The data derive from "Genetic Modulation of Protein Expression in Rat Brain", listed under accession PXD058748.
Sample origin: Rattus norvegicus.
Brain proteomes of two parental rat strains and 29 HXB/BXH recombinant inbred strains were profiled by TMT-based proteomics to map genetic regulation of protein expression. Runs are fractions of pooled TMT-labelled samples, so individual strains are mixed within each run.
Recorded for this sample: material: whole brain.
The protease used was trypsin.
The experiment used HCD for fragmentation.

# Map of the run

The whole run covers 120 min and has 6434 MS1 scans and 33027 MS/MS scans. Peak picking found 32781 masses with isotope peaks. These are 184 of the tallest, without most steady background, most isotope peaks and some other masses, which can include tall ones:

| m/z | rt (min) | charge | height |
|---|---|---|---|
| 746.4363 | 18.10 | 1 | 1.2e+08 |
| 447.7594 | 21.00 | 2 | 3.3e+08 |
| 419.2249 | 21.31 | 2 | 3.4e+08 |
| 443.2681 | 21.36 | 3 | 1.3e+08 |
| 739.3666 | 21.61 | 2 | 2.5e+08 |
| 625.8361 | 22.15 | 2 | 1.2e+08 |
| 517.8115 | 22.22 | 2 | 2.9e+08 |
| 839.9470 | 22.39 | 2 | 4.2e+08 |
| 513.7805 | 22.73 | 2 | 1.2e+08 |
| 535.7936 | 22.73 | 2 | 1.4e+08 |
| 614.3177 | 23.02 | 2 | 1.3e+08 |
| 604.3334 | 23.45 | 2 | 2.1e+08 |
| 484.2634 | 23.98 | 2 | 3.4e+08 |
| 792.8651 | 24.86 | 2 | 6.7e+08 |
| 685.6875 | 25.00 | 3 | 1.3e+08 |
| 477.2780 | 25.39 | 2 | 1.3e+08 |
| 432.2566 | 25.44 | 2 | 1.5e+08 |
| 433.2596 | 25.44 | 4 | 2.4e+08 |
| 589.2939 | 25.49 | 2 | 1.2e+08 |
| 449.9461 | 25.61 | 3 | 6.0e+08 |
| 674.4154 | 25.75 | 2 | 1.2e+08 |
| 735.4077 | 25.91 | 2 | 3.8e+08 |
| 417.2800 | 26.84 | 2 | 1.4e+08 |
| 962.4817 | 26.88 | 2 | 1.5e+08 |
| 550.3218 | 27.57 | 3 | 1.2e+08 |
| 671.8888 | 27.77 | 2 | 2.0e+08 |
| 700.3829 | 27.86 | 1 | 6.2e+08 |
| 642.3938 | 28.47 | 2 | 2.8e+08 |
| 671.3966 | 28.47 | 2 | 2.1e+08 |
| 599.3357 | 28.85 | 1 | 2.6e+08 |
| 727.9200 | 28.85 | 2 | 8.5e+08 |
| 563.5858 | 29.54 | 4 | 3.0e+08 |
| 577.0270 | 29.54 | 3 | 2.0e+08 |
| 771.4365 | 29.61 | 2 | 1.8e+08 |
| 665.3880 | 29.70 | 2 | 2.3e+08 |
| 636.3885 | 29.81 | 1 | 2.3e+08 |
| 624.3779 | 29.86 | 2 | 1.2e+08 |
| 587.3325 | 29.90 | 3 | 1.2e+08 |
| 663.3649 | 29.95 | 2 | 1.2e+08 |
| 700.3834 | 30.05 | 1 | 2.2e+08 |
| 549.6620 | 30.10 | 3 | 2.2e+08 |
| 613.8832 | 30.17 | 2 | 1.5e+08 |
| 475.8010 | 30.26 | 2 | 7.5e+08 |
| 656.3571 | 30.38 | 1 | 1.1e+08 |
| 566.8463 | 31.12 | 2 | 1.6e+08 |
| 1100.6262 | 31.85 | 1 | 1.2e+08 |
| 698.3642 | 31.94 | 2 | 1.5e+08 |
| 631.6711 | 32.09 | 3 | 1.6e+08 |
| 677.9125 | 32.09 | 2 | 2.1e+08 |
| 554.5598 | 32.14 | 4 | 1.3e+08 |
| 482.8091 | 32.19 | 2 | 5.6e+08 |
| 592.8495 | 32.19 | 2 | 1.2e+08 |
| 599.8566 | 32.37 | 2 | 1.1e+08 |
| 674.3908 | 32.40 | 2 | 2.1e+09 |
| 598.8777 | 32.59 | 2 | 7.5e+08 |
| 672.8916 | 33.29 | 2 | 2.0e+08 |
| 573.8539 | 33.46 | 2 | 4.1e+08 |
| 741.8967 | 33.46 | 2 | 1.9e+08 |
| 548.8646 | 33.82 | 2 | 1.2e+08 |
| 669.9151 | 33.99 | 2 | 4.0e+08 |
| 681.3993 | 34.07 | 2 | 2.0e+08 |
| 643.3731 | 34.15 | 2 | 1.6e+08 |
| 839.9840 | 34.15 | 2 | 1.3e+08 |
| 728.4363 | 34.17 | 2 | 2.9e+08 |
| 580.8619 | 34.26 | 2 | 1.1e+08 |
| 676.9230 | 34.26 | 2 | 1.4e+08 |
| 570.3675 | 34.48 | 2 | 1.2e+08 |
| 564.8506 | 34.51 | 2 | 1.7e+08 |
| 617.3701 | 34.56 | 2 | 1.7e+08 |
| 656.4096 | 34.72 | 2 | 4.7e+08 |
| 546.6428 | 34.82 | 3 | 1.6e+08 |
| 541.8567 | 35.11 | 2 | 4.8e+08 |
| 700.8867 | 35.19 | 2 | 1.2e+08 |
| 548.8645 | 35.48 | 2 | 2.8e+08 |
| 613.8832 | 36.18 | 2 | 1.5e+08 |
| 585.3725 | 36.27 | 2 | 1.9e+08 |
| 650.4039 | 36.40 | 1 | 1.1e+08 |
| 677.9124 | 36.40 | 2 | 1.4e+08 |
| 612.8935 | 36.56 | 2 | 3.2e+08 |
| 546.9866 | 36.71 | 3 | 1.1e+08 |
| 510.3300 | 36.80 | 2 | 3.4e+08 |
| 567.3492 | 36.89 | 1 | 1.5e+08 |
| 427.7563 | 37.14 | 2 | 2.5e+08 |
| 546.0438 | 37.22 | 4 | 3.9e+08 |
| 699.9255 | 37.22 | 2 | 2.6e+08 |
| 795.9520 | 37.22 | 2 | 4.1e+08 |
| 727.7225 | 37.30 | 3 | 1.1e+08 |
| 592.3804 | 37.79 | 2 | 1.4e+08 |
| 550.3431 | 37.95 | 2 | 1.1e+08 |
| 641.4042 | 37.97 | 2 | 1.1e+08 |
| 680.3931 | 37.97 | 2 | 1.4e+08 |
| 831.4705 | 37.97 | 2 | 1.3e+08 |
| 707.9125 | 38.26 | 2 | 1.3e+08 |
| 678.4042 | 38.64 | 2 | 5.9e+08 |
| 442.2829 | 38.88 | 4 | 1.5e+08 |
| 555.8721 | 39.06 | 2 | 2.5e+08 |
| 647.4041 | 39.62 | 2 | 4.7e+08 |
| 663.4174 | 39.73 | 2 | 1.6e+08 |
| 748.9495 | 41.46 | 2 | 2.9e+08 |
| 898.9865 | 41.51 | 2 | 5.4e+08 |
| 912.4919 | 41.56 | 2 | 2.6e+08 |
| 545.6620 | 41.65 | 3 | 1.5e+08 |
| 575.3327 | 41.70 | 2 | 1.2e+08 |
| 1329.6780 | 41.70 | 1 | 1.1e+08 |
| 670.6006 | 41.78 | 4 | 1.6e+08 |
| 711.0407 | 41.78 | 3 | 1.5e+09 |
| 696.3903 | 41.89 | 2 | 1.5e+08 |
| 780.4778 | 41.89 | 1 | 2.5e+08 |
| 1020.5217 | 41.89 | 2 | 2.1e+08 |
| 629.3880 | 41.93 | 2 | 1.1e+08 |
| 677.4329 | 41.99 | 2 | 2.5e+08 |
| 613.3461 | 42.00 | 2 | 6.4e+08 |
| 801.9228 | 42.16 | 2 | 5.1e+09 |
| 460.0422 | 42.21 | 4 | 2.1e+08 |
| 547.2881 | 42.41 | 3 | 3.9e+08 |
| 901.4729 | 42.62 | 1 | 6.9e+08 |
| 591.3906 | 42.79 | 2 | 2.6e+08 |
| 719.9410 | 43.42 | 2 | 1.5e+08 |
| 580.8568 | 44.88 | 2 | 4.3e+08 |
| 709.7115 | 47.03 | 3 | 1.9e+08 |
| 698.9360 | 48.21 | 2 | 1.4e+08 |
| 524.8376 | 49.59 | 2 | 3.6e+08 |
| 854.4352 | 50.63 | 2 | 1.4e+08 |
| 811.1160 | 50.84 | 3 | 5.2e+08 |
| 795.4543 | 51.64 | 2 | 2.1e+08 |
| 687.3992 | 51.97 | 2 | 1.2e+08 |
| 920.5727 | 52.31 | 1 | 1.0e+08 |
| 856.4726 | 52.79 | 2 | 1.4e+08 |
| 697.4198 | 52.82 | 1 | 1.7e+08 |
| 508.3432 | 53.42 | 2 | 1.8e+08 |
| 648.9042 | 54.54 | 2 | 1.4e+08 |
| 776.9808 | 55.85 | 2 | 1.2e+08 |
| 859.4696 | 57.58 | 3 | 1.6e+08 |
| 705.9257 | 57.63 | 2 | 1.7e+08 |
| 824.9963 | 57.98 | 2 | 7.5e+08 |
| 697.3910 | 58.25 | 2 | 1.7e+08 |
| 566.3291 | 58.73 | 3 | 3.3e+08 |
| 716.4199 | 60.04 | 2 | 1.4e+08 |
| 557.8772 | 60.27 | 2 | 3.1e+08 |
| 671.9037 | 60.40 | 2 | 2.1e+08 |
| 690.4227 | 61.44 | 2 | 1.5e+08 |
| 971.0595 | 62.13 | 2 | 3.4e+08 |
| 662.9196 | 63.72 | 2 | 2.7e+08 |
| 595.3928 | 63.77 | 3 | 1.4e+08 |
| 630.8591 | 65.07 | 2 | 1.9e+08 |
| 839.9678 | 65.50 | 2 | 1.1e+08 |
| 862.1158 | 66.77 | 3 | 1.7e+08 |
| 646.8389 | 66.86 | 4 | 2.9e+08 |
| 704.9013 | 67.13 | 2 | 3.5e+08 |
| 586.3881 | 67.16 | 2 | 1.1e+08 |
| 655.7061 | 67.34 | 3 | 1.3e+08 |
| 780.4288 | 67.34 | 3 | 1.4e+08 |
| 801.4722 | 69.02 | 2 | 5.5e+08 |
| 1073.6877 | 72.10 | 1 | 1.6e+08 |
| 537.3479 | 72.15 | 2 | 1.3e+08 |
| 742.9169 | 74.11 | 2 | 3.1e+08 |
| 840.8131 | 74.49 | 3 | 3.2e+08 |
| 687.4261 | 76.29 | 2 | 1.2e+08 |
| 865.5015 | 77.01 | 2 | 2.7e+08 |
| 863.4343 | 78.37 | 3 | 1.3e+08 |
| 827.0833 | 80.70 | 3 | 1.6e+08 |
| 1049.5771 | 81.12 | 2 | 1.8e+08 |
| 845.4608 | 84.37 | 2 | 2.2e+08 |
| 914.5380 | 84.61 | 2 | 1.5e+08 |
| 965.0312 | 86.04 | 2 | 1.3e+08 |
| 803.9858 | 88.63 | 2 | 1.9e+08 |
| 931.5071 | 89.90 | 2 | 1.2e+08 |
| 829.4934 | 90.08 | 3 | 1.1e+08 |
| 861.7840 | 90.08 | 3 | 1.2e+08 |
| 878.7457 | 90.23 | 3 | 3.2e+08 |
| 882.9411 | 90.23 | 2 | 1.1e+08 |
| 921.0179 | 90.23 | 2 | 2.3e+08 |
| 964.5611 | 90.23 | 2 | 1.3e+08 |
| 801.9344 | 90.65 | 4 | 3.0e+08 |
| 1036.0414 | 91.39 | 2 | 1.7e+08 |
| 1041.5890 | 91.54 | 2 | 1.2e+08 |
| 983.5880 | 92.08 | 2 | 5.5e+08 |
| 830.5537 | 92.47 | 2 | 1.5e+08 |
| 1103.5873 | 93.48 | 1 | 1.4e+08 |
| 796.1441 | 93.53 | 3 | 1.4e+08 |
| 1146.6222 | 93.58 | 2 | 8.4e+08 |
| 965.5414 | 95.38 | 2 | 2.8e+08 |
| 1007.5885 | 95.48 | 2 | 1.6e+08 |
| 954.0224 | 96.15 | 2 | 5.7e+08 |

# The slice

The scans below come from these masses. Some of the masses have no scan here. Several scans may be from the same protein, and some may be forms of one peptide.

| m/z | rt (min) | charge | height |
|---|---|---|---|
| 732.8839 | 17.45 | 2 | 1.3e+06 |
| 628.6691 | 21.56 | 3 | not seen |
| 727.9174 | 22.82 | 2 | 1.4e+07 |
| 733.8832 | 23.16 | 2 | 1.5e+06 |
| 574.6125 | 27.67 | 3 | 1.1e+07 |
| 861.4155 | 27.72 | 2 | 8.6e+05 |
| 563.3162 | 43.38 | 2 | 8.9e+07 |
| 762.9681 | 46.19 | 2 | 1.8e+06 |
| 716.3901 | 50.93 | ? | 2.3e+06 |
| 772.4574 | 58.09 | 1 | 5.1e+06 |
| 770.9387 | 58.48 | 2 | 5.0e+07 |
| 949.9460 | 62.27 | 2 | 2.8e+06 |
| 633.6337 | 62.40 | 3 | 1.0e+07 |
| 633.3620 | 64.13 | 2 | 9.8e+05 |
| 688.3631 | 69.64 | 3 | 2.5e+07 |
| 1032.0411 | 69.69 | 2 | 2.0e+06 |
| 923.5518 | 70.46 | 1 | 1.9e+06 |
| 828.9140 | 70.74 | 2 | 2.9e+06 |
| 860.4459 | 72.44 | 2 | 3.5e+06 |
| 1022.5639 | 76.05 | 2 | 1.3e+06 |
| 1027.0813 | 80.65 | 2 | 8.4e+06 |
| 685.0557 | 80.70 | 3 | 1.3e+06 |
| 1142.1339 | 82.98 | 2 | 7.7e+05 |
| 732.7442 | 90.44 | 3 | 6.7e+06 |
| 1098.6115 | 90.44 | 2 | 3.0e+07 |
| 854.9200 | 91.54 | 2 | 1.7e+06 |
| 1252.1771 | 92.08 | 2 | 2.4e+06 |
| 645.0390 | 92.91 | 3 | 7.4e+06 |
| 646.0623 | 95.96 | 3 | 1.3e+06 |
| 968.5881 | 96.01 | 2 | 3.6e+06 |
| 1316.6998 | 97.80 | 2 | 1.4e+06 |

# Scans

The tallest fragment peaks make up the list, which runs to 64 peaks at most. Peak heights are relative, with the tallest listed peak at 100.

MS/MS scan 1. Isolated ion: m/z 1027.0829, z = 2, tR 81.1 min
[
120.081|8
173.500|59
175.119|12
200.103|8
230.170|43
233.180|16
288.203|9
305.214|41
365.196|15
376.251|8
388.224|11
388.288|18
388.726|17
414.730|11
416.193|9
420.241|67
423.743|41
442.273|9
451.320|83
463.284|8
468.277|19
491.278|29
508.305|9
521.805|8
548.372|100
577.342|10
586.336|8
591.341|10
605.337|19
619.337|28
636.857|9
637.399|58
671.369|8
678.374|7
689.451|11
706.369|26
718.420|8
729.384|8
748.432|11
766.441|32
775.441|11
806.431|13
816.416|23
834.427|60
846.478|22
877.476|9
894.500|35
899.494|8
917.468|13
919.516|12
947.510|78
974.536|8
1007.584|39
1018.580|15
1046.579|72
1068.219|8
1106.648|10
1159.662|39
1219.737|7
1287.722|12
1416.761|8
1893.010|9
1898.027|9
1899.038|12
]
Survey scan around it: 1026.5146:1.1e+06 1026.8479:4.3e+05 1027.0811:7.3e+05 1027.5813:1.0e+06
Leading candidate: [TMTpro]-DAQSQLVLQEWK[TMTpro] (very high)
Protein: 5'-nucleotidase domain containing 3 (Nt5dc3, D3ZAI6)
Identified fragments: 451.320 is y1, 947.510 is b6, 1046.579 is b7, 420.241 is b1, 834.427 is b5, 637.399 is y2, 305.214 is cleaved tag, 1007.584 is y5, 1159.662 is b8, 894.500 is y4, 766.441 is y3, 491.278 is b2, 619.337 is b3, 706.369 is b4, 816.416 is b5-H2O, 1018.580 is a7, 806.431 is a5, 919.516 is a6, 1287.722 is b9, 748.432 is y3-H2O, 591.341 is a3, 1106.648 is y6, 877.476 is y4-NH3, 200.103 is internal AQ, 1416.761 is b10, 463.284 is a2, 1219.737 is y7, 678.374 is a4

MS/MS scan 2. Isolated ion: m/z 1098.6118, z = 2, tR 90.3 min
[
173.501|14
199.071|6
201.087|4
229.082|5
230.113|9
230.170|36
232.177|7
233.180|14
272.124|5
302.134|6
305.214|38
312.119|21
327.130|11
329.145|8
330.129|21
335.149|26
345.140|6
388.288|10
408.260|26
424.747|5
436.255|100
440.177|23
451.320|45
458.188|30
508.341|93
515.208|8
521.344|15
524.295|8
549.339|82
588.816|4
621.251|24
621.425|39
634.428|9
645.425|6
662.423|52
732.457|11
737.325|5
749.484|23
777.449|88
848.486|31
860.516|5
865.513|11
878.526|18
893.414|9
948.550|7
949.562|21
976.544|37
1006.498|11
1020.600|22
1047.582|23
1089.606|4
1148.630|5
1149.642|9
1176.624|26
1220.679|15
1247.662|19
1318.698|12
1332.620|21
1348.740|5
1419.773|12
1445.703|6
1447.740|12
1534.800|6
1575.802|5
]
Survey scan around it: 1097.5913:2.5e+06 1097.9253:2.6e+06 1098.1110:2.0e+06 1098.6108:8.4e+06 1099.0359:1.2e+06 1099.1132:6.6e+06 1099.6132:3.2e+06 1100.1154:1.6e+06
Leading candidate: [TMTpro]-MLIDAQAEAAEQLGK[TMTpro] (very high)
Protein: Rap1 GTPase-GDP dissociation stimulator 1 (Rap1gds1, A0A0G2K1D2)
Identified fragments: 436.255 is b1, 508.341 is y2, 777.449 is b4, 549.339 is b2, 662.423 is b3, 451.320 is y1, 621.425 is y3, 305.214 is cleaved tag, 976.544 is b6, 848.486 is b5, 1176.624 is b8, 408.260 is a1, 749.484 is y4, 1047.582 is b7, 1020.600 is y7, 949.562 is y6, 1247.662 is b9, 878.526 is y5, 521.344 is a2, 1220.679 is y9, 1447.740 is b11, 1419.773 is y11, 1318.698 is b10, 732.457 is y4-NH3, 1149.642 is y8, 634.428 is a3, 329.145 is internal QAE, 948.550 is a6, 1534.800 is y12, 1348.740 is y10, 1148.630 is a8, 272.124 is internal AEA, 1575.802 is b12, 860.516 is y5-H2O, 201.087 is internal AE, 1089.606 is p-H2O(2+)

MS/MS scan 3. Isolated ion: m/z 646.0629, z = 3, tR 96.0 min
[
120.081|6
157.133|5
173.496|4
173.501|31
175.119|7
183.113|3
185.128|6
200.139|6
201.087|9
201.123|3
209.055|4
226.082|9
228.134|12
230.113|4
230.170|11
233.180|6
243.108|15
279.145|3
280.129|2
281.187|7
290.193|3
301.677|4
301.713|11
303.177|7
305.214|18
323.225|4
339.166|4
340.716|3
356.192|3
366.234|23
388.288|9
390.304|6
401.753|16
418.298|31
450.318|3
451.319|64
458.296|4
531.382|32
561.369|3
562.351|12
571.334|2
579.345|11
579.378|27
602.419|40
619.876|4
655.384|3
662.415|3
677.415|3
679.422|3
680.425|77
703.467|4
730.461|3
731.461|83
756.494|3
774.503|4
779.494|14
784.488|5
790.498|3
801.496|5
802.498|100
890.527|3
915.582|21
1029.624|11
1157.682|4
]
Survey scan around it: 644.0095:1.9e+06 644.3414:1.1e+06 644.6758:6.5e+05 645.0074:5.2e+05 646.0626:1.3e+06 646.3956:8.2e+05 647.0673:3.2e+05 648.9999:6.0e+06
Leading candidate: [TMTpro]-LLAEALNQVTQK[TMTpro] (very high)
Protein: Protein kinase C delta type (Prkcd, P09215)
Identified fragments: 802.498 is b5, 731.461 is b4, 680.425 is y3, 451.319 is y1, 602.419 is b3, 531.382 is b2, 418.298 is b1, 579.378 is y2, 915.582 is b6, 305.214 is cleaved tag, 243.108 is internal NQ, 779.494 is y4, 562.351 is y2-NH3, 228.134 is internal LN, 1029.624 is b7, 201.087 is internal AE, 390.304 is a1, 200.139 is internal LN-CO, 185.128 is internal LA, 784.488 is b5-H2O, 157.133 is internal LA-CO, 230.113 is internal TQ, 774.503 is a5, 1157.682 is b8, 703.467 is a4, 356.192 is internal LNQ, 183.113 is internal VT-H2O, 290.193 is y2(2+), 662.415 is y3-H2O, 561.369 is y2-H2O, 201.123 is internal VT, 340.716 is y3(2+), 890.527 is y5-NH3

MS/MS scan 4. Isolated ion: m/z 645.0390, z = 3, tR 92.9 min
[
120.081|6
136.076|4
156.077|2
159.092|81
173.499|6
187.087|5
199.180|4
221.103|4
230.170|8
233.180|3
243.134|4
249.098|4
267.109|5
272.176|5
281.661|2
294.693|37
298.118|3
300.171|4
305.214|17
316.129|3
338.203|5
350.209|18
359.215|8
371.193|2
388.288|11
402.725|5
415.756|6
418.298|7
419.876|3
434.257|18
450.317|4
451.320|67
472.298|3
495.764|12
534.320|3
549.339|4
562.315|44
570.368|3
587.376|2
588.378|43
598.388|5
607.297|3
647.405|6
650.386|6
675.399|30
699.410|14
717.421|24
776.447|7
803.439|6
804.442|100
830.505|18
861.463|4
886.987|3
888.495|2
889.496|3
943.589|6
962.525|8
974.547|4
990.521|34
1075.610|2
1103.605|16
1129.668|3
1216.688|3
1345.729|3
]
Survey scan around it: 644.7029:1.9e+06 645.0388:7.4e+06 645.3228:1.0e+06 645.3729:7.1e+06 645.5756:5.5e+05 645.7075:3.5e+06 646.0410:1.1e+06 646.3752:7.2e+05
Leading candidate: [TMTpro]-EQIEWLIEHK[TMTpro] (very high)
Protein: Cullin-5 (Cul5, Q9JJ31)
Identified fragments: 804.442 is b4, 159.092 is immonium W, 451.320 is y1, 562.315 is b2, 588.378 is y2, 294.693 is y2(2+), 990.521 is b5, 675.399 is b3, 717.421 is y3, 830.505 is y4, 350.209 is y3-H2O(2+), 434.257 is b1, 305.214 is cleaved tag, 1103.605 is b6, 699.410 is y3-H2O, 359.215 is y3(2+), 962.525 is a5, 776.447 is a4, 943.589 is y5, 647.405 is a3, 415.756 is y4(2+), 272.176 is internal WL-CO, 267.109 is internal EH, 249.098 is internal EH-H2O, 243.134 is internal IE, 300.171 is internal WL, 1216.688 is b7, 1129.668 is y6, 316.129 is internal EW, 298.118 is internal EW-H2O, 534.320 is a2, 472.298 is y5(2+), 1345.729 is b8, 570.368 is y2-H2O, 1075.610 is a6, 371.193 is internal QIE

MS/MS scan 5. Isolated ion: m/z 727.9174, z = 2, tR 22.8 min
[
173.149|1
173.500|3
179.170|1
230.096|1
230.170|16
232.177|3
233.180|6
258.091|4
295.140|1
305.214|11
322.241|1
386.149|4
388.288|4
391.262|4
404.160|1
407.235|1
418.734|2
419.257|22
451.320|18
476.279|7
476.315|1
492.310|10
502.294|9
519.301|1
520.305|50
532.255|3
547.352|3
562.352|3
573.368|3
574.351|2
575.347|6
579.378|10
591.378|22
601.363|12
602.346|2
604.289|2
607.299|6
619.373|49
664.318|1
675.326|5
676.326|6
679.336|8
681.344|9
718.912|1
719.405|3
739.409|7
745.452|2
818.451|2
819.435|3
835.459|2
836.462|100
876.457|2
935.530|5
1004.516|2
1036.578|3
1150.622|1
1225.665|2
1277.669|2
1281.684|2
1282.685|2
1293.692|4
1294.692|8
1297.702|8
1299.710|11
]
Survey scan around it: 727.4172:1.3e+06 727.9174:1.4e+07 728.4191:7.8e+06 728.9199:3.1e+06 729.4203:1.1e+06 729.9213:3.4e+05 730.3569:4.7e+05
Leading candidate: [TMTpro]-NTVPC[Carbamidomethyl]QK[TMTpro] (very high)
Protein: Glutamate receptor ionotropic, NMDA 2B (Grin2b, Q00960)
Identified fragments: 836.462 is y4, 520.305 is b2, 619.373 is b3, 419.257 is b1, 591.378 is a3, 451.320 is y1, 601.363 is b3-H2O, 305.214 is cleaved tag, 492.310 is a2, 579.378 is y2, 502.294 is b2-H2O, 739.409 is y3, 935.530 is y5, 386.149 is internal PC[Carbamidomethyl]Q, 258.091 is internal PC[Carbamidomethyl], 391.262 is a1, 719.405 is p-NH3(2+), 1036.578 is y6, 819.435 is y4-NH3, 562.352 is y2-NH3, 876.457 is b5, 818.451 is y4-H2O, 1004.516 is b6, 418.734 is y4(2+), 602.346 is b3-NH3, 718.912 is p-H2O(2+), 230.096 is internal PC[Carbamidomethyl]-CO

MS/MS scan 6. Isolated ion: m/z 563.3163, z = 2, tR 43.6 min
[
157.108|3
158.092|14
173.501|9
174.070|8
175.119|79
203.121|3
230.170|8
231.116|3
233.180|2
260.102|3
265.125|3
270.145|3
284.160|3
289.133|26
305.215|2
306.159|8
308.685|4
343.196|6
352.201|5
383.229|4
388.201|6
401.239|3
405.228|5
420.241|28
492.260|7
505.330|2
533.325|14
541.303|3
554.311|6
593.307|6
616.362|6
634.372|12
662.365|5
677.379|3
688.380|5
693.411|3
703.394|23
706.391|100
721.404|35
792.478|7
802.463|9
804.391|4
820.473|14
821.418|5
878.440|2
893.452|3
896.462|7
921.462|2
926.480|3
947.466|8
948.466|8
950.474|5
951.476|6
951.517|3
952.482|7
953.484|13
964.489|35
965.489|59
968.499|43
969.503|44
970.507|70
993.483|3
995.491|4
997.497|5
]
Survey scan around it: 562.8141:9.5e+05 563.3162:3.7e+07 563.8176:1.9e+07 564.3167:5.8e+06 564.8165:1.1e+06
Leading candidate: [TMTpro]-DLTSVMR (very high)
Protein: Spectrin beta chain (Sptbn1, A6JQC5)
Identified fragments: 706.391 is y6, 175.119 is y1, 721.404 is b4, 420.241 is b1, 289.133 is y2-NH3, 703.394 is b4-H2O, 533.325 is b2, 820.473 is b5, 158.092 is y1-NH3, 634.372 is b3, 802.463 is b5-H2O, 306.159 is y2, 792.478 is a5, 492.260 is y4, 616.362 is b3-H2O, 593.307 is y5, 388.201 is y3-NH3, 554.311 is p-H2O(2+), 688.380 is y6-H2O, 405.228 is y3, 203.121 is internal VM-CO, 401.239 is internal LTSV, 693.411 is a4, 157.108 is y1-H2O, 231.116 is internal VM, 951.517 is b6, 505.330 is a2, 305.215 is cleaved tag

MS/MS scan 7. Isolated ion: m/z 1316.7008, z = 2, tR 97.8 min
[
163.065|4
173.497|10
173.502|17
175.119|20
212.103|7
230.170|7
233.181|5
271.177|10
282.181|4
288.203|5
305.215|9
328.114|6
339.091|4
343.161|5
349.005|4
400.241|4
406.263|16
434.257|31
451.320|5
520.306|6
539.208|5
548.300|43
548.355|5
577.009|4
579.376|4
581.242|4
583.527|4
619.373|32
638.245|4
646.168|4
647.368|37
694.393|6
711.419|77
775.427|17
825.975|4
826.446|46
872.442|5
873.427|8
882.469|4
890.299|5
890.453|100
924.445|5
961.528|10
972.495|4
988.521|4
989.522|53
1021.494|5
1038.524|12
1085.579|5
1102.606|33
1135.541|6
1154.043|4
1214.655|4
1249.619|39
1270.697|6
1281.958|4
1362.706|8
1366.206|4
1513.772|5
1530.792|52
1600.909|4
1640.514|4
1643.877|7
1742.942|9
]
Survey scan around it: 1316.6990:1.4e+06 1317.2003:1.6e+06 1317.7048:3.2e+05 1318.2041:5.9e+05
Leading candidate: [TMTpro]-ENVQDVLPALPNPDDYFLLR (very high)
Protein: SEC14-like protein 2 (Sec14l2, Q99MS0) (or a close relative)
Identified fragments: 890.453 is b5, 711.419 is y5, 989.522 is b6, 1530.792 is y13, 826.446 is y6, 548.300 is b2, 1249.619 is y10, 647.368 is b3, 1102.606 is b7, 619.373 is a3, 434.257 is b1, 175.119 is y1, 775.427 is b4, 406.263 is a1, 1038.524 is y8, 961.528 is a6, 271.177 is y2-NH3, 1742.942 is y15, 305.215 is cleaved tag, 873.427 is b5-NH3, 1362.706 is y11, 1643.877 is y14, 212.103 is internal PN, 1270.697 is b9, 694.393 is y5-NH3, 520.306 is a2, 328.114 is internal PDD, 1135.541 is y9-NH3, 1085.579 is b7-NH3, 548.355 is y4, 288.203 is y2, 343.161 is internal VQD, 539.208 is internal PNPDD, 924.445 is y7-NH3, 1513.772 is y13-NH3, 1021.494 is y8-NH3, 872.442 is b5-H2O, 282.181 is internal LPA, 638.245 is internal PDDYF, 972.495 is b6-NH3

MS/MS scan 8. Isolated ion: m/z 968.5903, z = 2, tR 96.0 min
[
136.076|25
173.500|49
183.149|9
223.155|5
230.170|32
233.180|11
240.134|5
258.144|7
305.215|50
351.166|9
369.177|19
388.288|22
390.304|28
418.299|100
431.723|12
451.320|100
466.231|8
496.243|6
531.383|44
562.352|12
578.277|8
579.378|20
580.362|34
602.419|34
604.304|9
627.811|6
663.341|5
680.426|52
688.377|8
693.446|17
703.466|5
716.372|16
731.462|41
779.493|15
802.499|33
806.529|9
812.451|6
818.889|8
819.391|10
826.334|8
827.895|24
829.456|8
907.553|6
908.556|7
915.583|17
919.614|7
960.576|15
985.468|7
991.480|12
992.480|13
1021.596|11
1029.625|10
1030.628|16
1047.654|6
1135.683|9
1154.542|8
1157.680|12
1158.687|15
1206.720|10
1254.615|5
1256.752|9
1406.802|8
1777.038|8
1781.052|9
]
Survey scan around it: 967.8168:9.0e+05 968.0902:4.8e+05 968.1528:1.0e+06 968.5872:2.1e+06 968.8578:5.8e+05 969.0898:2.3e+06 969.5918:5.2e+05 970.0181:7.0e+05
Same neutral mass as scan 3, in a different charge state and at about the same time. Shared peaks include scan 3's b5, b6, b7, b8, y1, y2, y3 and y4.
Leading candidate: [TMTpro]-LLAEALNQVTQK[TMTpro] (very high)
Protein: Protein kinase C delta type (Prkcd, P09215)
Identified fragments: 418.299 is b1, 451.320 is y1, 680.426 is y3, 305.215 is cleaved tag, 531.383 is b2, 731.462 is b4, 602.419 is b3, 802.499 is b5, 390.304 is a1, 579.378 is y2, 915.583 is b6, 1158.687 is b8 13C, 779.493 is y4, 1157.680 is b8, 562.352 is y2-NH3, 1021.596 is y6, 1029.625 is b7, 1256.752 is b9, 907.553 is y5, 703.466 is a4
Likely interfering peptide: [TMTpro]-WGDAGAEYVVESTGNFTTMEK[TMTpro], 3+, precursor 967.48. Ions: 580.362 is y2, 663.341 is b3, 812.451 is y4, 991.480 is b7, 1154.542 is b8

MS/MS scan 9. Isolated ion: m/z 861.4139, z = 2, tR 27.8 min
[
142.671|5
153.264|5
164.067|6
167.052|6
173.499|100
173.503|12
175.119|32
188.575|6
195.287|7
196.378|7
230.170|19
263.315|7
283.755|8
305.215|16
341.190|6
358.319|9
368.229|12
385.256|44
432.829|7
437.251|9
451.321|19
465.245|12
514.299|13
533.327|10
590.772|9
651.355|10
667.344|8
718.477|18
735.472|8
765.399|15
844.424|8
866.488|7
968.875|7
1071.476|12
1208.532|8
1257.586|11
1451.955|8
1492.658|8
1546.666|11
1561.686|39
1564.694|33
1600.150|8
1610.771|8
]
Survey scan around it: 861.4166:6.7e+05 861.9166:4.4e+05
Leading candidate: [TMTpro]-C[Carbamidomethyl]FSEENHEPLR (very high)
Protein: Vacuolar protein sorting-associated protein 35 (Vps35, A0A8I6AI89)
Identified fragments: 385.256 is y3, 175.119 is y1, 305.215 is cleaved tag, 765.399 is y6, 514.299 is y4, 465.245 is b1, 368.229 is y3-NH3, 1071.476 is b6, 1257.586 is y10, 651.355 is y5, 437.251 is a1, 1208.532 is b7

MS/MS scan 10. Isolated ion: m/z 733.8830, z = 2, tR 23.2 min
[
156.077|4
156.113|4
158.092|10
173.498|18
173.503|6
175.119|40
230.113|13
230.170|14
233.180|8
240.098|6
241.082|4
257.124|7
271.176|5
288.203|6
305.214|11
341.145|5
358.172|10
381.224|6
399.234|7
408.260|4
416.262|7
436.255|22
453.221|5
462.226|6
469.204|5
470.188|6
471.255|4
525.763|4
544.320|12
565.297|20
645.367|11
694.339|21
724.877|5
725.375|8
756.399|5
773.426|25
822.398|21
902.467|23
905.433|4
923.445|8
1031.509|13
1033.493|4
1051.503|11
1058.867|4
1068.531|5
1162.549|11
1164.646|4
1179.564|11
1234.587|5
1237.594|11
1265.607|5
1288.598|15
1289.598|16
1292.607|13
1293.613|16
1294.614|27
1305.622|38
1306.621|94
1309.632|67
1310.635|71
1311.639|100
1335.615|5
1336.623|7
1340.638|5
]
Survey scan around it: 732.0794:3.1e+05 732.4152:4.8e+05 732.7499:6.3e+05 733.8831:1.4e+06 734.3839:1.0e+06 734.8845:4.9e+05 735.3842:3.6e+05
Leading candidate: [TMTpro]-MEEQTQQIR (very high)
Protein: Apolipoprotein E (Apoe, P02650)
Identified fragments: 175.119 is y1, 773.426 is y6, 902.467 is y7, 436.255 is b1, 694.339 is b3, 822.398 is b4, 565.297 is b2, 1031.509 is y8, 544.320 is y4, 1051.503 is b6, 645.367 is y5, 305.214 is cleaved tag, 1179.564 is b7, 158.092 is y1-NH3, 358.172 is internal QTQ, 725.375 is p-NH3(2+), 923.445 is b5, 399.234 is y3-NH3, 416.262 is y3, 288.203 is y2, 724.877 is p-H2O(2+), 756.399 is y6-NH3, 271.176 is y2-NH3, 905.433 is b5-H2O, 408.260 is a1, 1033.493 is b6-H2O, 471.255 is internal TQQI

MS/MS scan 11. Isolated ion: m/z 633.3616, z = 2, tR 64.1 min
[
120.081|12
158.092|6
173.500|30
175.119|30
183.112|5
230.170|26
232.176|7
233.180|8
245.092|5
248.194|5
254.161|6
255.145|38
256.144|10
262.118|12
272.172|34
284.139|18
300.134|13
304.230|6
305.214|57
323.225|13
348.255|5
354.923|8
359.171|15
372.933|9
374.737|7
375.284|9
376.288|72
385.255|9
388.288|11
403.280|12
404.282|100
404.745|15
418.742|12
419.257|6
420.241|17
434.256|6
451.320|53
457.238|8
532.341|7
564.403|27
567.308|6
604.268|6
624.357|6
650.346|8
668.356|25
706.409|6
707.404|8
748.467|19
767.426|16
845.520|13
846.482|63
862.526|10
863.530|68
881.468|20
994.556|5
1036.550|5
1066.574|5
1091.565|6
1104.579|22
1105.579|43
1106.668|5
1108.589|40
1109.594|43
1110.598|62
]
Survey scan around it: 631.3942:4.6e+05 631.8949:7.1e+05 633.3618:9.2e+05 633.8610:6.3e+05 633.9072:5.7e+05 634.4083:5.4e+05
Leading candidate: [TMTpro]-DFTVNLPR (very high)
Protein: 4-galactosyl-N-acetylglucosaminide 3-alpha-L-fucosyltransferase 9 (Fut9, Q99JB3)
Identified fragments: 846.482 is y7, 305.214 is cleaved tag, 255.145 is y2-NH3, 272.172 is y2, 175.119 is y1, 668.356 is b3, 881.468 is b5, 420.241 is b1, 767.426 is b4, 120.081 is immonium F, 385.255 is y3, 650.346 is b3-H2O, 624.357 is p-H2O(2+), 158.092 is y1-NH3, 567.308 is b2, 254.161 is y2-H2O, 994.556 is b6

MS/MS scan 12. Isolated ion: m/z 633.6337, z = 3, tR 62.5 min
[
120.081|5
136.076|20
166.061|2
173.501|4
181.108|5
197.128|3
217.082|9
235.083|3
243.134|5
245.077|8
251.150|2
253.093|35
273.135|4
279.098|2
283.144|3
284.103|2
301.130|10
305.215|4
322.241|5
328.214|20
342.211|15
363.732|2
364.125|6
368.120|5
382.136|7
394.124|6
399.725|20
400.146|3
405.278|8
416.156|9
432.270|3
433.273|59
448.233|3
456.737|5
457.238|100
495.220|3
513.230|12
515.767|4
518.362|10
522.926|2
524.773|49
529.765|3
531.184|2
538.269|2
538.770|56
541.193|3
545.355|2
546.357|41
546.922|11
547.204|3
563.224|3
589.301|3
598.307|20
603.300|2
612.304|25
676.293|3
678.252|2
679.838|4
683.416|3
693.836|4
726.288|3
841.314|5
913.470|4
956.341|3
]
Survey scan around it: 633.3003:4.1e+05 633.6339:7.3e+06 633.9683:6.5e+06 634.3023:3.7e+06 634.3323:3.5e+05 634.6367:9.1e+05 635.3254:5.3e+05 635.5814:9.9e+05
Leading candidate: [TMTpro]-QLHDDYFYHDEL (very high)
Protein: Reticulocalbin-2 (Rcn2, Q62703)
Identified fragments: 457.238 is b5(2+), 433.273 is b1, 538.770 is b6(2+), 546.357 is b2, 253.093 is internal HD, 612.304 is b7(2+), 136.076 is immonium Y, 399.725 is b4(2+), 342.211 is b3(2+), 513.230 is y4, 301.130 is internal YH, 518.362 is a2, 416.156 is internal YHD, 217.082 is internal DE-CO, 245.077 is internal DE, 405.278 is a1, 382.136 is internal HDE, 364.125 is internal HDE-H2O, 394.124 is internal DDY, 120.081 is immonium F, 243.134 is y2-H2O, 368.120 is internal HDD, 273.135 is internal YH-CO, 693.836 is b8(2+), 913.470 is b5, 305.215 is cleaved tag, 529.765 is b6-H2O(2+), 676.293 is y5, 683.416 is b3, 541.193 is internal DDYF, 495.220 is y4-H2O, 448.233 is b5-H2O(2+), 563.224 is internal FYHD, 603.300 is b7-H2O(2+), 279.098 is internal DY, 251.150 is internal LH, 531.184 is internal HDDY

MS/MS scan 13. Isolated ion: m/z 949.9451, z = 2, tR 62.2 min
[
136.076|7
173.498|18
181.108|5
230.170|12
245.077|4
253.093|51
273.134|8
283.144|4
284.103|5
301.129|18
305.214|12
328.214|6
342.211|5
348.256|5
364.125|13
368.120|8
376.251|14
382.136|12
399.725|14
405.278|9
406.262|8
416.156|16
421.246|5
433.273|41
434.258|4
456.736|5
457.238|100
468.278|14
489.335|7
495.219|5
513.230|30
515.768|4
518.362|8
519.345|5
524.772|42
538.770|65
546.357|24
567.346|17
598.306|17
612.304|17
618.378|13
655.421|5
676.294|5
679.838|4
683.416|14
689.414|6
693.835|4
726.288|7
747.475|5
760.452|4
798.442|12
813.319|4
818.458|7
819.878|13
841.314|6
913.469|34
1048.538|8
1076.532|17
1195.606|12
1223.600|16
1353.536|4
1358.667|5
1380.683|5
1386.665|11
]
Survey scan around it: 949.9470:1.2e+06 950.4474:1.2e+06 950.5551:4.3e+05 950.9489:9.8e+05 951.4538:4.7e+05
The same neutral mass as scan 12, in a different charge state and at about the same time. Shared peaks include scan 12's b2, b3, b5, b6(2+), b7(2+), b8(2+), y4 and y5.
Leading candidate: [TMTpro]-QLHDDYFYHDEL (very high)
Protein: Reticulocalbin-2 (Rcn2, Q62703)
Identified fragments: 538.770 is b6(2+), 433.273 is b1, 913.469 is b5, 513.230 is y4, 546.357 is b2, 1076.532 is b6, 612.304 is b7(2+), 1223.600 is b7, 416.156 is internal YHD, 683.416 is b3, 819.878 is b10(2+), 364.125 is internal HDE-H2O, 382.136 is internal HDE, 798.442 is b4, 305.214 is cleaved tag, 1195.606 is a7, 1386.665 is b8, 405.278 is a1, 1048.538 is a6, 368.120 is internal HDD, 518.362 is a2, 136.076 is immonium Y, 655.421 is a3, 1358.667 is a8, 676.294 is y5, 495.219 is y4-H2O, 693.835 is b8(2+), 1353.536 is y10

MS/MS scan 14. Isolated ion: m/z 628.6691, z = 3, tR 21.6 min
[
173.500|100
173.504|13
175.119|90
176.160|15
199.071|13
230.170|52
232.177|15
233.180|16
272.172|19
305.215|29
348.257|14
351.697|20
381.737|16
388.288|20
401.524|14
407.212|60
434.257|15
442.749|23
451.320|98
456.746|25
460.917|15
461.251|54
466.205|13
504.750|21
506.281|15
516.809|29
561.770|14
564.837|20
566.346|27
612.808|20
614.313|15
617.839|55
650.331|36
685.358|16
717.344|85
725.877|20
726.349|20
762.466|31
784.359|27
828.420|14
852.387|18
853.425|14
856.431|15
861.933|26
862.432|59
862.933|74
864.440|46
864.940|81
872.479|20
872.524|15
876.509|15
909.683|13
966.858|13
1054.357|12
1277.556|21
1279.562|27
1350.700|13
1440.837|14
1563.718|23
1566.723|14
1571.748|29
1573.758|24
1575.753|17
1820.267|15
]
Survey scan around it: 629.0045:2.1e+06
Leading candidate: [TMTpro]-ETDSDRNPVDK[TMTpro] (very high)
Protein: RNA binding motif protein 6 (Rbm6, A0A8I6A326)
Identified fragments: 451.320 is y1, 717.344 is b10(2+), 617.839 is y8(2+), 650.331 is b3, 762.466 is y4, 305.215 is cleaved tag, 516.809 is y6(2+), 566.346 is y2, 504.750 is b6(2+), 725.877 is y10(2+), 852.387 is b5, 381.737 is y4(2+), 434.257 is b1, 876.509 is y5, 561.770 is b7(2+)

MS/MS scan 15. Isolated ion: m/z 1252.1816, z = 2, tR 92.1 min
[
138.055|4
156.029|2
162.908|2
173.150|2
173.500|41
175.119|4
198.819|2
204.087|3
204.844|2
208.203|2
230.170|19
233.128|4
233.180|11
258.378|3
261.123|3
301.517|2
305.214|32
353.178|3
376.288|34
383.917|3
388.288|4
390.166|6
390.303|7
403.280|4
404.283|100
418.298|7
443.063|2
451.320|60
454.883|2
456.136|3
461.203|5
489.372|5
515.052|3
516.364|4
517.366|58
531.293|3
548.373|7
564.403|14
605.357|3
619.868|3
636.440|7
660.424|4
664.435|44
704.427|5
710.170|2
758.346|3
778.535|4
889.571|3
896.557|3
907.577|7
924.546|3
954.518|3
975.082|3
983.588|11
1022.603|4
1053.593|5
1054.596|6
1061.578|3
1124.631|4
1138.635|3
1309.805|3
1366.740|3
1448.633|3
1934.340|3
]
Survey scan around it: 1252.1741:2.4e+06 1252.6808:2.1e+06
Leading candidate: [TMTpro]-VIFPYEAQNDDELTIK[TMTpro] (very high)
Protein: Regulator of ubiquitous kinase (Sh3kbp1, A6IPM1)
Identified fragments: 404.283 is b1, 451.320 is y1, 517.366 is b2, 664.435 is b3, 376.288 is a1, 305.214 is cleaved tag, 564.403 is y2, 907.577 is y5, 636.440 is a3, 1054.596 is b6 13C, 390.166 is internal PYE, 489.372 is a2, 1053.593 is b6, 461.203 is internal PYEA, 1022.603 is y6, 233.128 is internal PY-CO, 1124.631 is b7, 778.535 is y4, 896.557 is a5, 1366.740 is b9, 924.546 is b5, 261.123 is internal PY, 889.571 is y5-H2O

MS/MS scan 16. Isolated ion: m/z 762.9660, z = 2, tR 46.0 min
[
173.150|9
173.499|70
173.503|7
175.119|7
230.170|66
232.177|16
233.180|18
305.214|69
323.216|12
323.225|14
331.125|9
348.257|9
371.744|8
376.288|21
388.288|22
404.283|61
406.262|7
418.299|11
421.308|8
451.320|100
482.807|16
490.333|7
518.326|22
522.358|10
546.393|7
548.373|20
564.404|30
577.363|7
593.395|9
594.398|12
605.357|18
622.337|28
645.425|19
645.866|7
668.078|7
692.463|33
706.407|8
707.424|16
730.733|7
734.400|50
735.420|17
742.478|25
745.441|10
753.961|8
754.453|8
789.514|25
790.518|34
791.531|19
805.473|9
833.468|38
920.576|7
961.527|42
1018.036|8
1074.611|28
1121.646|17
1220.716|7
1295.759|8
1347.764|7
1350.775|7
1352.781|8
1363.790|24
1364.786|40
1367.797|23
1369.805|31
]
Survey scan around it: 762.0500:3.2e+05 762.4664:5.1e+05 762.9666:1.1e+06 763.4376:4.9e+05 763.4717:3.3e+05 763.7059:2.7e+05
Leading candidate: [TMTpro]-VNSEVQLK[TMTpro] (very high)
Protein: Zfp385a protein (Zfp385a, B2RYC6)
Identified fragments: 451.320 is y1, 305.214 is cleaved tag, 404.283 is b1, 734.400 is b4, 961.527 is b6, 833.468 is b5, 692.463 is y3, 564.404 is y2, 1074.611 is b7, 518.326 is b2, 376.288 is a1, 791.531 is y4, 605.357 is b3, 1121.646 is y7, 331.125 is internal NSE, 805.473 is a5, 753.961 is p-H2O(2+), 706.407 is a4, 754.453 is p-NH3(2+), 920.576 is y5, 577.363 is a3, 490.333 is a2, 546.393 is y2-H2O
Likely interfering peptide: [TMTpro]-TESIPVAAK[TMTpro], 2+, precursor 762.47. Ions: 522.358 is y2, 593.395 is y3, 622.337 is b3, 735.420 is b4, 789.514 is y5

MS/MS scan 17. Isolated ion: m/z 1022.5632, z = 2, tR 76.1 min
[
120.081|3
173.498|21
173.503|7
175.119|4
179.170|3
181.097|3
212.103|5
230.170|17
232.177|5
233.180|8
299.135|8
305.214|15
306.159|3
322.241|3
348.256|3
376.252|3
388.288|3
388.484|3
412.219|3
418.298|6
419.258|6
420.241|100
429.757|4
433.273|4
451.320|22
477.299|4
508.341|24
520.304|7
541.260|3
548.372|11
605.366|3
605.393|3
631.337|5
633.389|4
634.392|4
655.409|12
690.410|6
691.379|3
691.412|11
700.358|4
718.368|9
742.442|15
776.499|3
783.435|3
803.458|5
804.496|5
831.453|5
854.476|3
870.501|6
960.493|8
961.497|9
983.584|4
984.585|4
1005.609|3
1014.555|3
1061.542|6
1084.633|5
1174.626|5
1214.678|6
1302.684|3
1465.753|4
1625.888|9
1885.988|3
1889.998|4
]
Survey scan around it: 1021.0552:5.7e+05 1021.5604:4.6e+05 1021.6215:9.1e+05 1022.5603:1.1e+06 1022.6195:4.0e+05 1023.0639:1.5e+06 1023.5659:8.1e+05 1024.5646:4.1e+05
Leading candidate: [TMTpro]-DPNSIETLQSFGK[TMTpro] (very high)
Protein: Presequence protease, mitochondrial (Pitrm1, A0A0G2K6D5)
Identified fragments: 420.241 is b1, 508.341 is y2, 451.320 is y1, 742.442 is y4, 305.214 is cleaved tag, 655.409 is y3, 961.497 is b6 13C, 718.368 is b4, 299.135 is internal PNS, 960.493 is b6, 870.501 is y5, 1061.542 is b7, 1084.633 is y7, 212.103 is internal PN, 631.337 is b3, 803.458 is a5, 1174.626 is b8, 831.453 is b5, 700.358 is b4-H2O, 984.585 is y6 13C, 983.584 is y6, 412.219 is internal PNSI, 541.260 is internal PNSIE, 120.081 is immonium F, 1302.684 is b9

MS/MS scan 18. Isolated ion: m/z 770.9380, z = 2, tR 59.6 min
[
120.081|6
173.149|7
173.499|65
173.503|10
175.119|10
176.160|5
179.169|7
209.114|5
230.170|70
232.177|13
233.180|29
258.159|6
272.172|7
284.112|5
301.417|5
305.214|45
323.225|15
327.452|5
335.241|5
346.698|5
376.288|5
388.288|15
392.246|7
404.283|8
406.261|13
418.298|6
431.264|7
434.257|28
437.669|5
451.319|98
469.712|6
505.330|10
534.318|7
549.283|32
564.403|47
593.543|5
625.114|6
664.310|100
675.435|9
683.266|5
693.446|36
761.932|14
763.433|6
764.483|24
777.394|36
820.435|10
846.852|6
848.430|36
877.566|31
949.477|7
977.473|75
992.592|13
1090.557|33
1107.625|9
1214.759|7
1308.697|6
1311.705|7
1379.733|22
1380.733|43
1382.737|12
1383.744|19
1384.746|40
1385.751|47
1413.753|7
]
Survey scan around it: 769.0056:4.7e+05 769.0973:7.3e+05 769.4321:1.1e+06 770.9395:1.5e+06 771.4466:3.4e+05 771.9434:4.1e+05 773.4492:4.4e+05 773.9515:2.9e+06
Leading candidate: [TMTpro]-EDDLAELK[TMTpro] (very high)
Protein: Rap1 GTPase-GDP dissociation stimulator 1 (Rap1gds1, A0A0G2K1D2)
Identified fragments: 664.310 is b3, 451.319 is y1, 977.473 is b6, 564.403 is y2, 305.214 is cleaved tag, 848.430 is b5, 693.446 is y3, 777.394 is b4, 1090.557 is b7, 549.283 is b2, 877.566 is y5, 434.257 is b1, 764.483 is y4, 761.932 is p-H2O(2+), 406.261 is a1, 992.592 is y6, 820.435 is a5, 1107.625 is y7, 675.435 is y3-H2O, 949.477 is a6

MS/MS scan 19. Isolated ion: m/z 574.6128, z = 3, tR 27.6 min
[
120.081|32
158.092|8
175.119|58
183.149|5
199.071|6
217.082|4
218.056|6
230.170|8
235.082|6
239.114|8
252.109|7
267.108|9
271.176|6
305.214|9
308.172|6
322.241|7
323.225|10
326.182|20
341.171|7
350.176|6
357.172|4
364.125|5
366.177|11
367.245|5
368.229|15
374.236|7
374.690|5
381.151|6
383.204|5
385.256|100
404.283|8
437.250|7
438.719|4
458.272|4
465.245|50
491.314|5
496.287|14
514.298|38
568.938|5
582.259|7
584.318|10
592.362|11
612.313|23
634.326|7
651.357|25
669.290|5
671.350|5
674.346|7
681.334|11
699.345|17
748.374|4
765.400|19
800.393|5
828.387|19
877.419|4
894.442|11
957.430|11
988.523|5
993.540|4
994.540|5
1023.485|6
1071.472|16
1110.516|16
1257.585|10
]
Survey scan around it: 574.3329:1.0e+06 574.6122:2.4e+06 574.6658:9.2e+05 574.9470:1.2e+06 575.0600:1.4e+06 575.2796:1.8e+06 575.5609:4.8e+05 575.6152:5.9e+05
Same neutral mass as scan 9, at another charge and at about the same time. The peaks in common include that scan's b1, b6, y1, y3, y4, y5, y6 and y10.
Leading candidate: [TMTpro]-C[Carbamidomethyl]FSEENHEPLR (very high)
Protein: Vacuolar protein sorting-associated protein 35 (Vps35, A0A8I6AI89)
Identified fragments: 385.256 is y3, 175.119 is y1, 465.245 is b1, 514.298 is y4, 120.081 is immonium F, 651.357 is y5, 612.313 is b2, 326.182 is y5(2+), 828.387 is b4, 765.400 is y6, 699.345 is b3, 1071.472 is b6, 1110.516 is y9, 368.229 is y3-NH3, 496.287 is y4-H2O, 894.442 is y7, 957.430 is b5, 681.334 is b3-H2O, 584.318 is a2, 1257.585 is y10, 267.108 is internal HE, 305.214 is cleaved tag, 158.092 is y1-NH3, 239.114 is internal HE-CO, 252.109 is internal NH, 437.250 is a1, 634.326 is y5-NH3, 1023.485 is y8, 381.151 is internal ENH, 271.176 is y2-NH3, 199.071 is internal SE-H2O, 669.290 is b8(2+), 800.393 is a4, 568.938 is p-NH3(3+), 671.350 is a3, 374.690 is y6-NH3(2+), 367.245 is y3-H2O, 383.204 is y6(2+), 877.419 is y7-NH3, 438.719 is y7-H2O(2+), 748.374 is y6-NH3, 217.082 is internal SE

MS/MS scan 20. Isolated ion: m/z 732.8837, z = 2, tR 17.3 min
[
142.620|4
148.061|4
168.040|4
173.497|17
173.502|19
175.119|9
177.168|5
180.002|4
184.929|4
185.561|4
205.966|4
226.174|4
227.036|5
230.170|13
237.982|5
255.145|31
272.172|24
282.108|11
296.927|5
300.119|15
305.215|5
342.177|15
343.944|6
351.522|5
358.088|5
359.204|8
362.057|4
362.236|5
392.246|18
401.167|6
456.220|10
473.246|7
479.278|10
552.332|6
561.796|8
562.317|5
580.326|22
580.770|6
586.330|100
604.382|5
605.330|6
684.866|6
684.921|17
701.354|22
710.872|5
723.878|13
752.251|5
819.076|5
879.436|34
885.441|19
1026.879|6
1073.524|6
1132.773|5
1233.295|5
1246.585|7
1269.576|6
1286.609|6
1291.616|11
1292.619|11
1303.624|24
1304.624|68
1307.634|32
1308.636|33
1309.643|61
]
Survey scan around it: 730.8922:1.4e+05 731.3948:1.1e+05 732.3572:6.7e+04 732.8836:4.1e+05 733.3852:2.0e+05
Leading candidate: [TMTpro]-SSTPSDINSPR (very high)
Protein: Kazrin (Kazn, Q5FWS6)
Identified fragments: 586.330 is y5, 879.436 is b6, 255.145 is y2-NH3, 272.172 is y2, 580.326 is b3, 701.354 is y6, 885.441 is y8, 392.246 is b1, 342.177 is y3-NH3, 300.119 is internal PSD, 723.878 is p-H2O(2+), 282.108 is internal PSD-H2O, 456.220 is y4-NH3, 479.278 is b2, 175.119 is y1, 359.204 is y3, 473.246 is y4, 552.332 is a3, 1073.524 is y10, 401.167 is internal TPSD, 562.317 is b3-H2O, 305.215 is cleaved tag

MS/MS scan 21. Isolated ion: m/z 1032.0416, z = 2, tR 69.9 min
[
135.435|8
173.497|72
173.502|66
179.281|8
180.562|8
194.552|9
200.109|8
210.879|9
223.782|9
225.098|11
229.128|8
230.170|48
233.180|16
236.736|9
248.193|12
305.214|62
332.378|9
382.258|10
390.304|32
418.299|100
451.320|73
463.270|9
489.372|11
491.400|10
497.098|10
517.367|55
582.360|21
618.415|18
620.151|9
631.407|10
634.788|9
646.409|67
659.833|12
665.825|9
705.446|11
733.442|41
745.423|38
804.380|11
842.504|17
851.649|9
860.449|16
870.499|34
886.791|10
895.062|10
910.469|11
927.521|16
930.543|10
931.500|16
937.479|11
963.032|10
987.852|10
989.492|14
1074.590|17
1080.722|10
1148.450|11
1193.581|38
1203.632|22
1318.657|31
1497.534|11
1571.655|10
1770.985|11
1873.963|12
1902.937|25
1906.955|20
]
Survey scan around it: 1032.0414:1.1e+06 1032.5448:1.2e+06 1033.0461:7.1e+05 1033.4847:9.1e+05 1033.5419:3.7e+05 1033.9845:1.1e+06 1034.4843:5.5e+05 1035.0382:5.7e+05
Leading candidate: [TMTpro]-LVESHGFEDYMK[TMTpro] (very high)
Protein: Fatty acid-binding protein 5 (Fabp5, P55053)
Identified fragments: 418.299 is b1, 451.320 is y1, 646.409 is b3, 305.214 is cleaved tag, 517.367 is b2, 733.442 is b4, 1193.581 is y7, 745.423 is y3, 870.499 is b5, 390.304 is a1, 1318.657 is b9, 1203.632 is b8, 582.360 is y2, 618.415 is a3, 1074.590 is b7, 842.504 is a5, 927.521 is b6, 860.449 is y4, 989.492 is y5, 659.833 is b9(2+), 489.372 is a2, 705.446 is a4, 225.098 is internal SH, 665.825 is y8(2+)

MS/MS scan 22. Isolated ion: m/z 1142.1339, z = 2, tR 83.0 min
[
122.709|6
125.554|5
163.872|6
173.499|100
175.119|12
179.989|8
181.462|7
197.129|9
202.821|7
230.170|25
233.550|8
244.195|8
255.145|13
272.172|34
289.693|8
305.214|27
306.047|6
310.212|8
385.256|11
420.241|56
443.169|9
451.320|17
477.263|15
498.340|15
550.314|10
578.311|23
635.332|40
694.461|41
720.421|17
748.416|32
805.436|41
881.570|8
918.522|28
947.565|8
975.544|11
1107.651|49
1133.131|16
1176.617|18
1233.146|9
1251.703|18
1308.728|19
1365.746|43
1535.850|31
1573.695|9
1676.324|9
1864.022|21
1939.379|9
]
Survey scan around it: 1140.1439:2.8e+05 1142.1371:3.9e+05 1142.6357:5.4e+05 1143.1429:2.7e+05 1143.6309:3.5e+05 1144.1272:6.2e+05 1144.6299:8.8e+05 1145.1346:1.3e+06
Leading candidate: [TMTpro]-DGTGLGLGGGSPGASTPVLLPR (very high)
Protein: FHF complex subunit HOOK-interacting protein 1B (Fhip1b, Q66H54)
Identified fragments: 420.241 is b1, 1107.651 is y11, 1365.746 is y15, 805.436 is b6, 694.461 is y6, 635.332 is b4, 272.172 is y2, 748.416 is b5, 1535.850 is y17, 918.522 is b7, 305.214 is cleaved tag, 578.311 is b3, 1864.022 is y21, 1308.728 is y14, 1176.617 is b11, 1251.703 is y13, 720.421 is a5, 1133.131 is p-H2O(2+), 477.263 is b2, 498.340 is y4, 255.145 is y2-NH3, 175.119 is y1, 385.256 is y3, 975.544 is b8, 550.314 is a3, 197.129 is internal PV, 310.212 is internal PVL

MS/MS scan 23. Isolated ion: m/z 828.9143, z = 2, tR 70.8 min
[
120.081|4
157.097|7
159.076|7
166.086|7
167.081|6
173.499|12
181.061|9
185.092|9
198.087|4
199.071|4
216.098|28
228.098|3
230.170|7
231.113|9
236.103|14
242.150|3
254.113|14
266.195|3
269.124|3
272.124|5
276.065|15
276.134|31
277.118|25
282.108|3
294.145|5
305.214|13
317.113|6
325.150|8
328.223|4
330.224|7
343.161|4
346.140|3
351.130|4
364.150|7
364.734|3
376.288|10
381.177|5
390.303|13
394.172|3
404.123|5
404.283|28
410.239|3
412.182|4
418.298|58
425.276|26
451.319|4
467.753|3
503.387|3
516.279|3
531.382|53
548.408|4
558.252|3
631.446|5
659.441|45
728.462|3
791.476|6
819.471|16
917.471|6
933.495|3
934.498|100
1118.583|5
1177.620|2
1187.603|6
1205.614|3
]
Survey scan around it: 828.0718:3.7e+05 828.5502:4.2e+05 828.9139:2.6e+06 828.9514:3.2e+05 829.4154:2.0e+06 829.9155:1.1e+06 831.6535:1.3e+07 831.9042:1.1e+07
Leading candidate: [TMTpro]-LLQC[Carbamidomethyl]DPSSASQF (very high)
Protein: Hippocalcin-like protein 1 (Hpcal1, P62749) (or a close relative)
Identified fragments: 934.498 is b5, 418.298 is b1, 531.382 is b2, 659.441 is b3, 276.134 is y2-H2O, 216.098 is internal SQ, 277.118 is y2-NH3, 819.471 is b4, 276.065 is internal C[Carbamidomethyl]D, 254.113 is internal PSS-H2O, 305.214 is cleaved tag, 390.303 is a1, 185.092 is internal PS, 364.150 is y3-NH3, 159.076 is internal SA, 166.086 is y1, 157.097 is internal PS-CO, 1187.603 is b8-H2O, 917.471 is b5-NH3, 167.081 is internal PS-H2O, 791.476 is a4, 631.446 is a3, 272.124 is internal PSS, 294.145 is y2, 404.123 is internal QC[Carbamidomethyl]D, 381.177 is y3, 1118.583 is b7, 198.087 is internal SQ-H2O, 120.081 is immonium F, 343.161 is internal PSSA, 1205.614 is b8, 503.387 is a2, 558.252 is internal PSSASQ, 242.150 is internal LQ, 1177.620 is a8

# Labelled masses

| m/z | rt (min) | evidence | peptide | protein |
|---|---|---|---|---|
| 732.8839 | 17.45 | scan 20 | [TMTpro]-SSTPSDINSPR | Kazn |
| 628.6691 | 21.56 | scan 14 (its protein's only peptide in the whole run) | [TMTpro]-ETDSDRNPVDK[TMTpro] | Rbm6 (rests on one peptide) |
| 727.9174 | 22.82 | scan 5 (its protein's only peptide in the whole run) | [TMTpro]-NTVPC[Carbamidomethyl]QK[TMTpro] | Grin2b (rests on one peptide) |
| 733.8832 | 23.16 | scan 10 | [TMTpro]-MEEQTQQIR | Apoe |
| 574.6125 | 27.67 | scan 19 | [TMTpro]-C[Carbamidomethyl]FSEENHEPLR | Vps35 |
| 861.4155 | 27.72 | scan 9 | [TMTpro]-C[Carbamidomethyl]FSEENHEPLR | Vps35 |
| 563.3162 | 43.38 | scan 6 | [TMTpro]-DLTSVMR | Sptbn1 |
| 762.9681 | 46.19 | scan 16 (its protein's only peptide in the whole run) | [TMTpro]-VNSEVQLK[TMTpro] | Zfp385a (rests on one peptide) |
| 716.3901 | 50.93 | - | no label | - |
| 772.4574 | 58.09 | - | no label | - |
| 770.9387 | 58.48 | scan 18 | [TMTpro]-EDDLAELK[TMTpro] | Rap1gds1 |
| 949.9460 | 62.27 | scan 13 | [TMTpro]-QLHDDYFYHDEL | Rcn2 |
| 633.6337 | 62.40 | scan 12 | [TMTpro]-QLHDDYFYHDEL | Rcn2 |
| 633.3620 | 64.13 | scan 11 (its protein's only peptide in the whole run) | [TMTpro]-DFTVNLPR | Fut9 (rests on one peptide) |
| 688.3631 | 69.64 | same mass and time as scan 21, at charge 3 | [TMTpro]-LVESHGFEDYMK[TMTpro] | Fabp5 |
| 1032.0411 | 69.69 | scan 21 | [TMTpro]-LVESHGFEDYMK[TMTpro] | Fabp5 |
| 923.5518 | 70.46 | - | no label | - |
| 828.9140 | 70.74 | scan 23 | [TMTpro]-LLQC[Carbamidomethyl]DPSSASQF | Hpcal1 (or a close relative) |
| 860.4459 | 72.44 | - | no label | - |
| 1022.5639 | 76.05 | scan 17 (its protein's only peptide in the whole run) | [TMTpro]-DPNSIETLQSFGK[TMTpro] | Pitrm1 (rests on one peptide) |
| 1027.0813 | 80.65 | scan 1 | [TMTpro]-DAQSQLVLQEWK[TMTpro] | Nt5dc3 |
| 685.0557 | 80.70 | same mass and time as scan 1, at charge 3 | [TMTpro]-DAQSQLVLQEWK[TMTpro] | Nt5dc3 |
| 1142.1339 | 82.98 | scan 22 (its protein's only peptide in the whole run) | [TMTpro]-DGTGLGLGGGSPGASTPVLLPR | Fhip1b (rests on one peptide) |
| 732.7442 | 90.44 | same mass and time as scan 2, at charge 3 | [TMTpro]-MLIDAQAEAAEQLGK[TMTpro] | Rap1gds1 |
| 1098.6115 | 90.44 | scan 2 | [TMTpro]-MLIDAQAEAAEQLGK[TMTpro] | Rap1gds1 |
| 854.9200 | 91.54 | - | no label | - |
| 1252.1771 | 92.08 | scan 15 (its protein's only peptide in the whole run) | [TMTpro]-VIFPYEAQNDDELTIK[TMTpro] | Sh3kbp1 (rests on one peptide) |
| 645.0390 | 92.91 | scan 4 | [TMTpro]-EQIEWLIEHK[TMTpro] | Cul5 |
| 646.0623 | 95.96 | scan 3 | [TMTpro]-LLAEALNQVTQK[TMTpro] | Prkcd |
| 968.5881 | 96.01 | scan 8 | [TMTpro]-LLAEALNQVTQK[TMTpro] | Prkcd |
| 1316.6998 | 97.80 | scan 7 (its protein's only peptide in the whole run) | [TMTpro]-ENVQDVLPALPNPDDYFLLR | Sec14l2 (or a close relative) (rests on one peptide) |

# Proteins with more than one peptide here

- Scans 2 and 18: 2 peptides of Rap1 GTPase-GDP dissociation stimulator 1 (Rap1gds1, A0A0G2K1D2). These scans cover residues 283-290 and 428-442 of its 607 residues.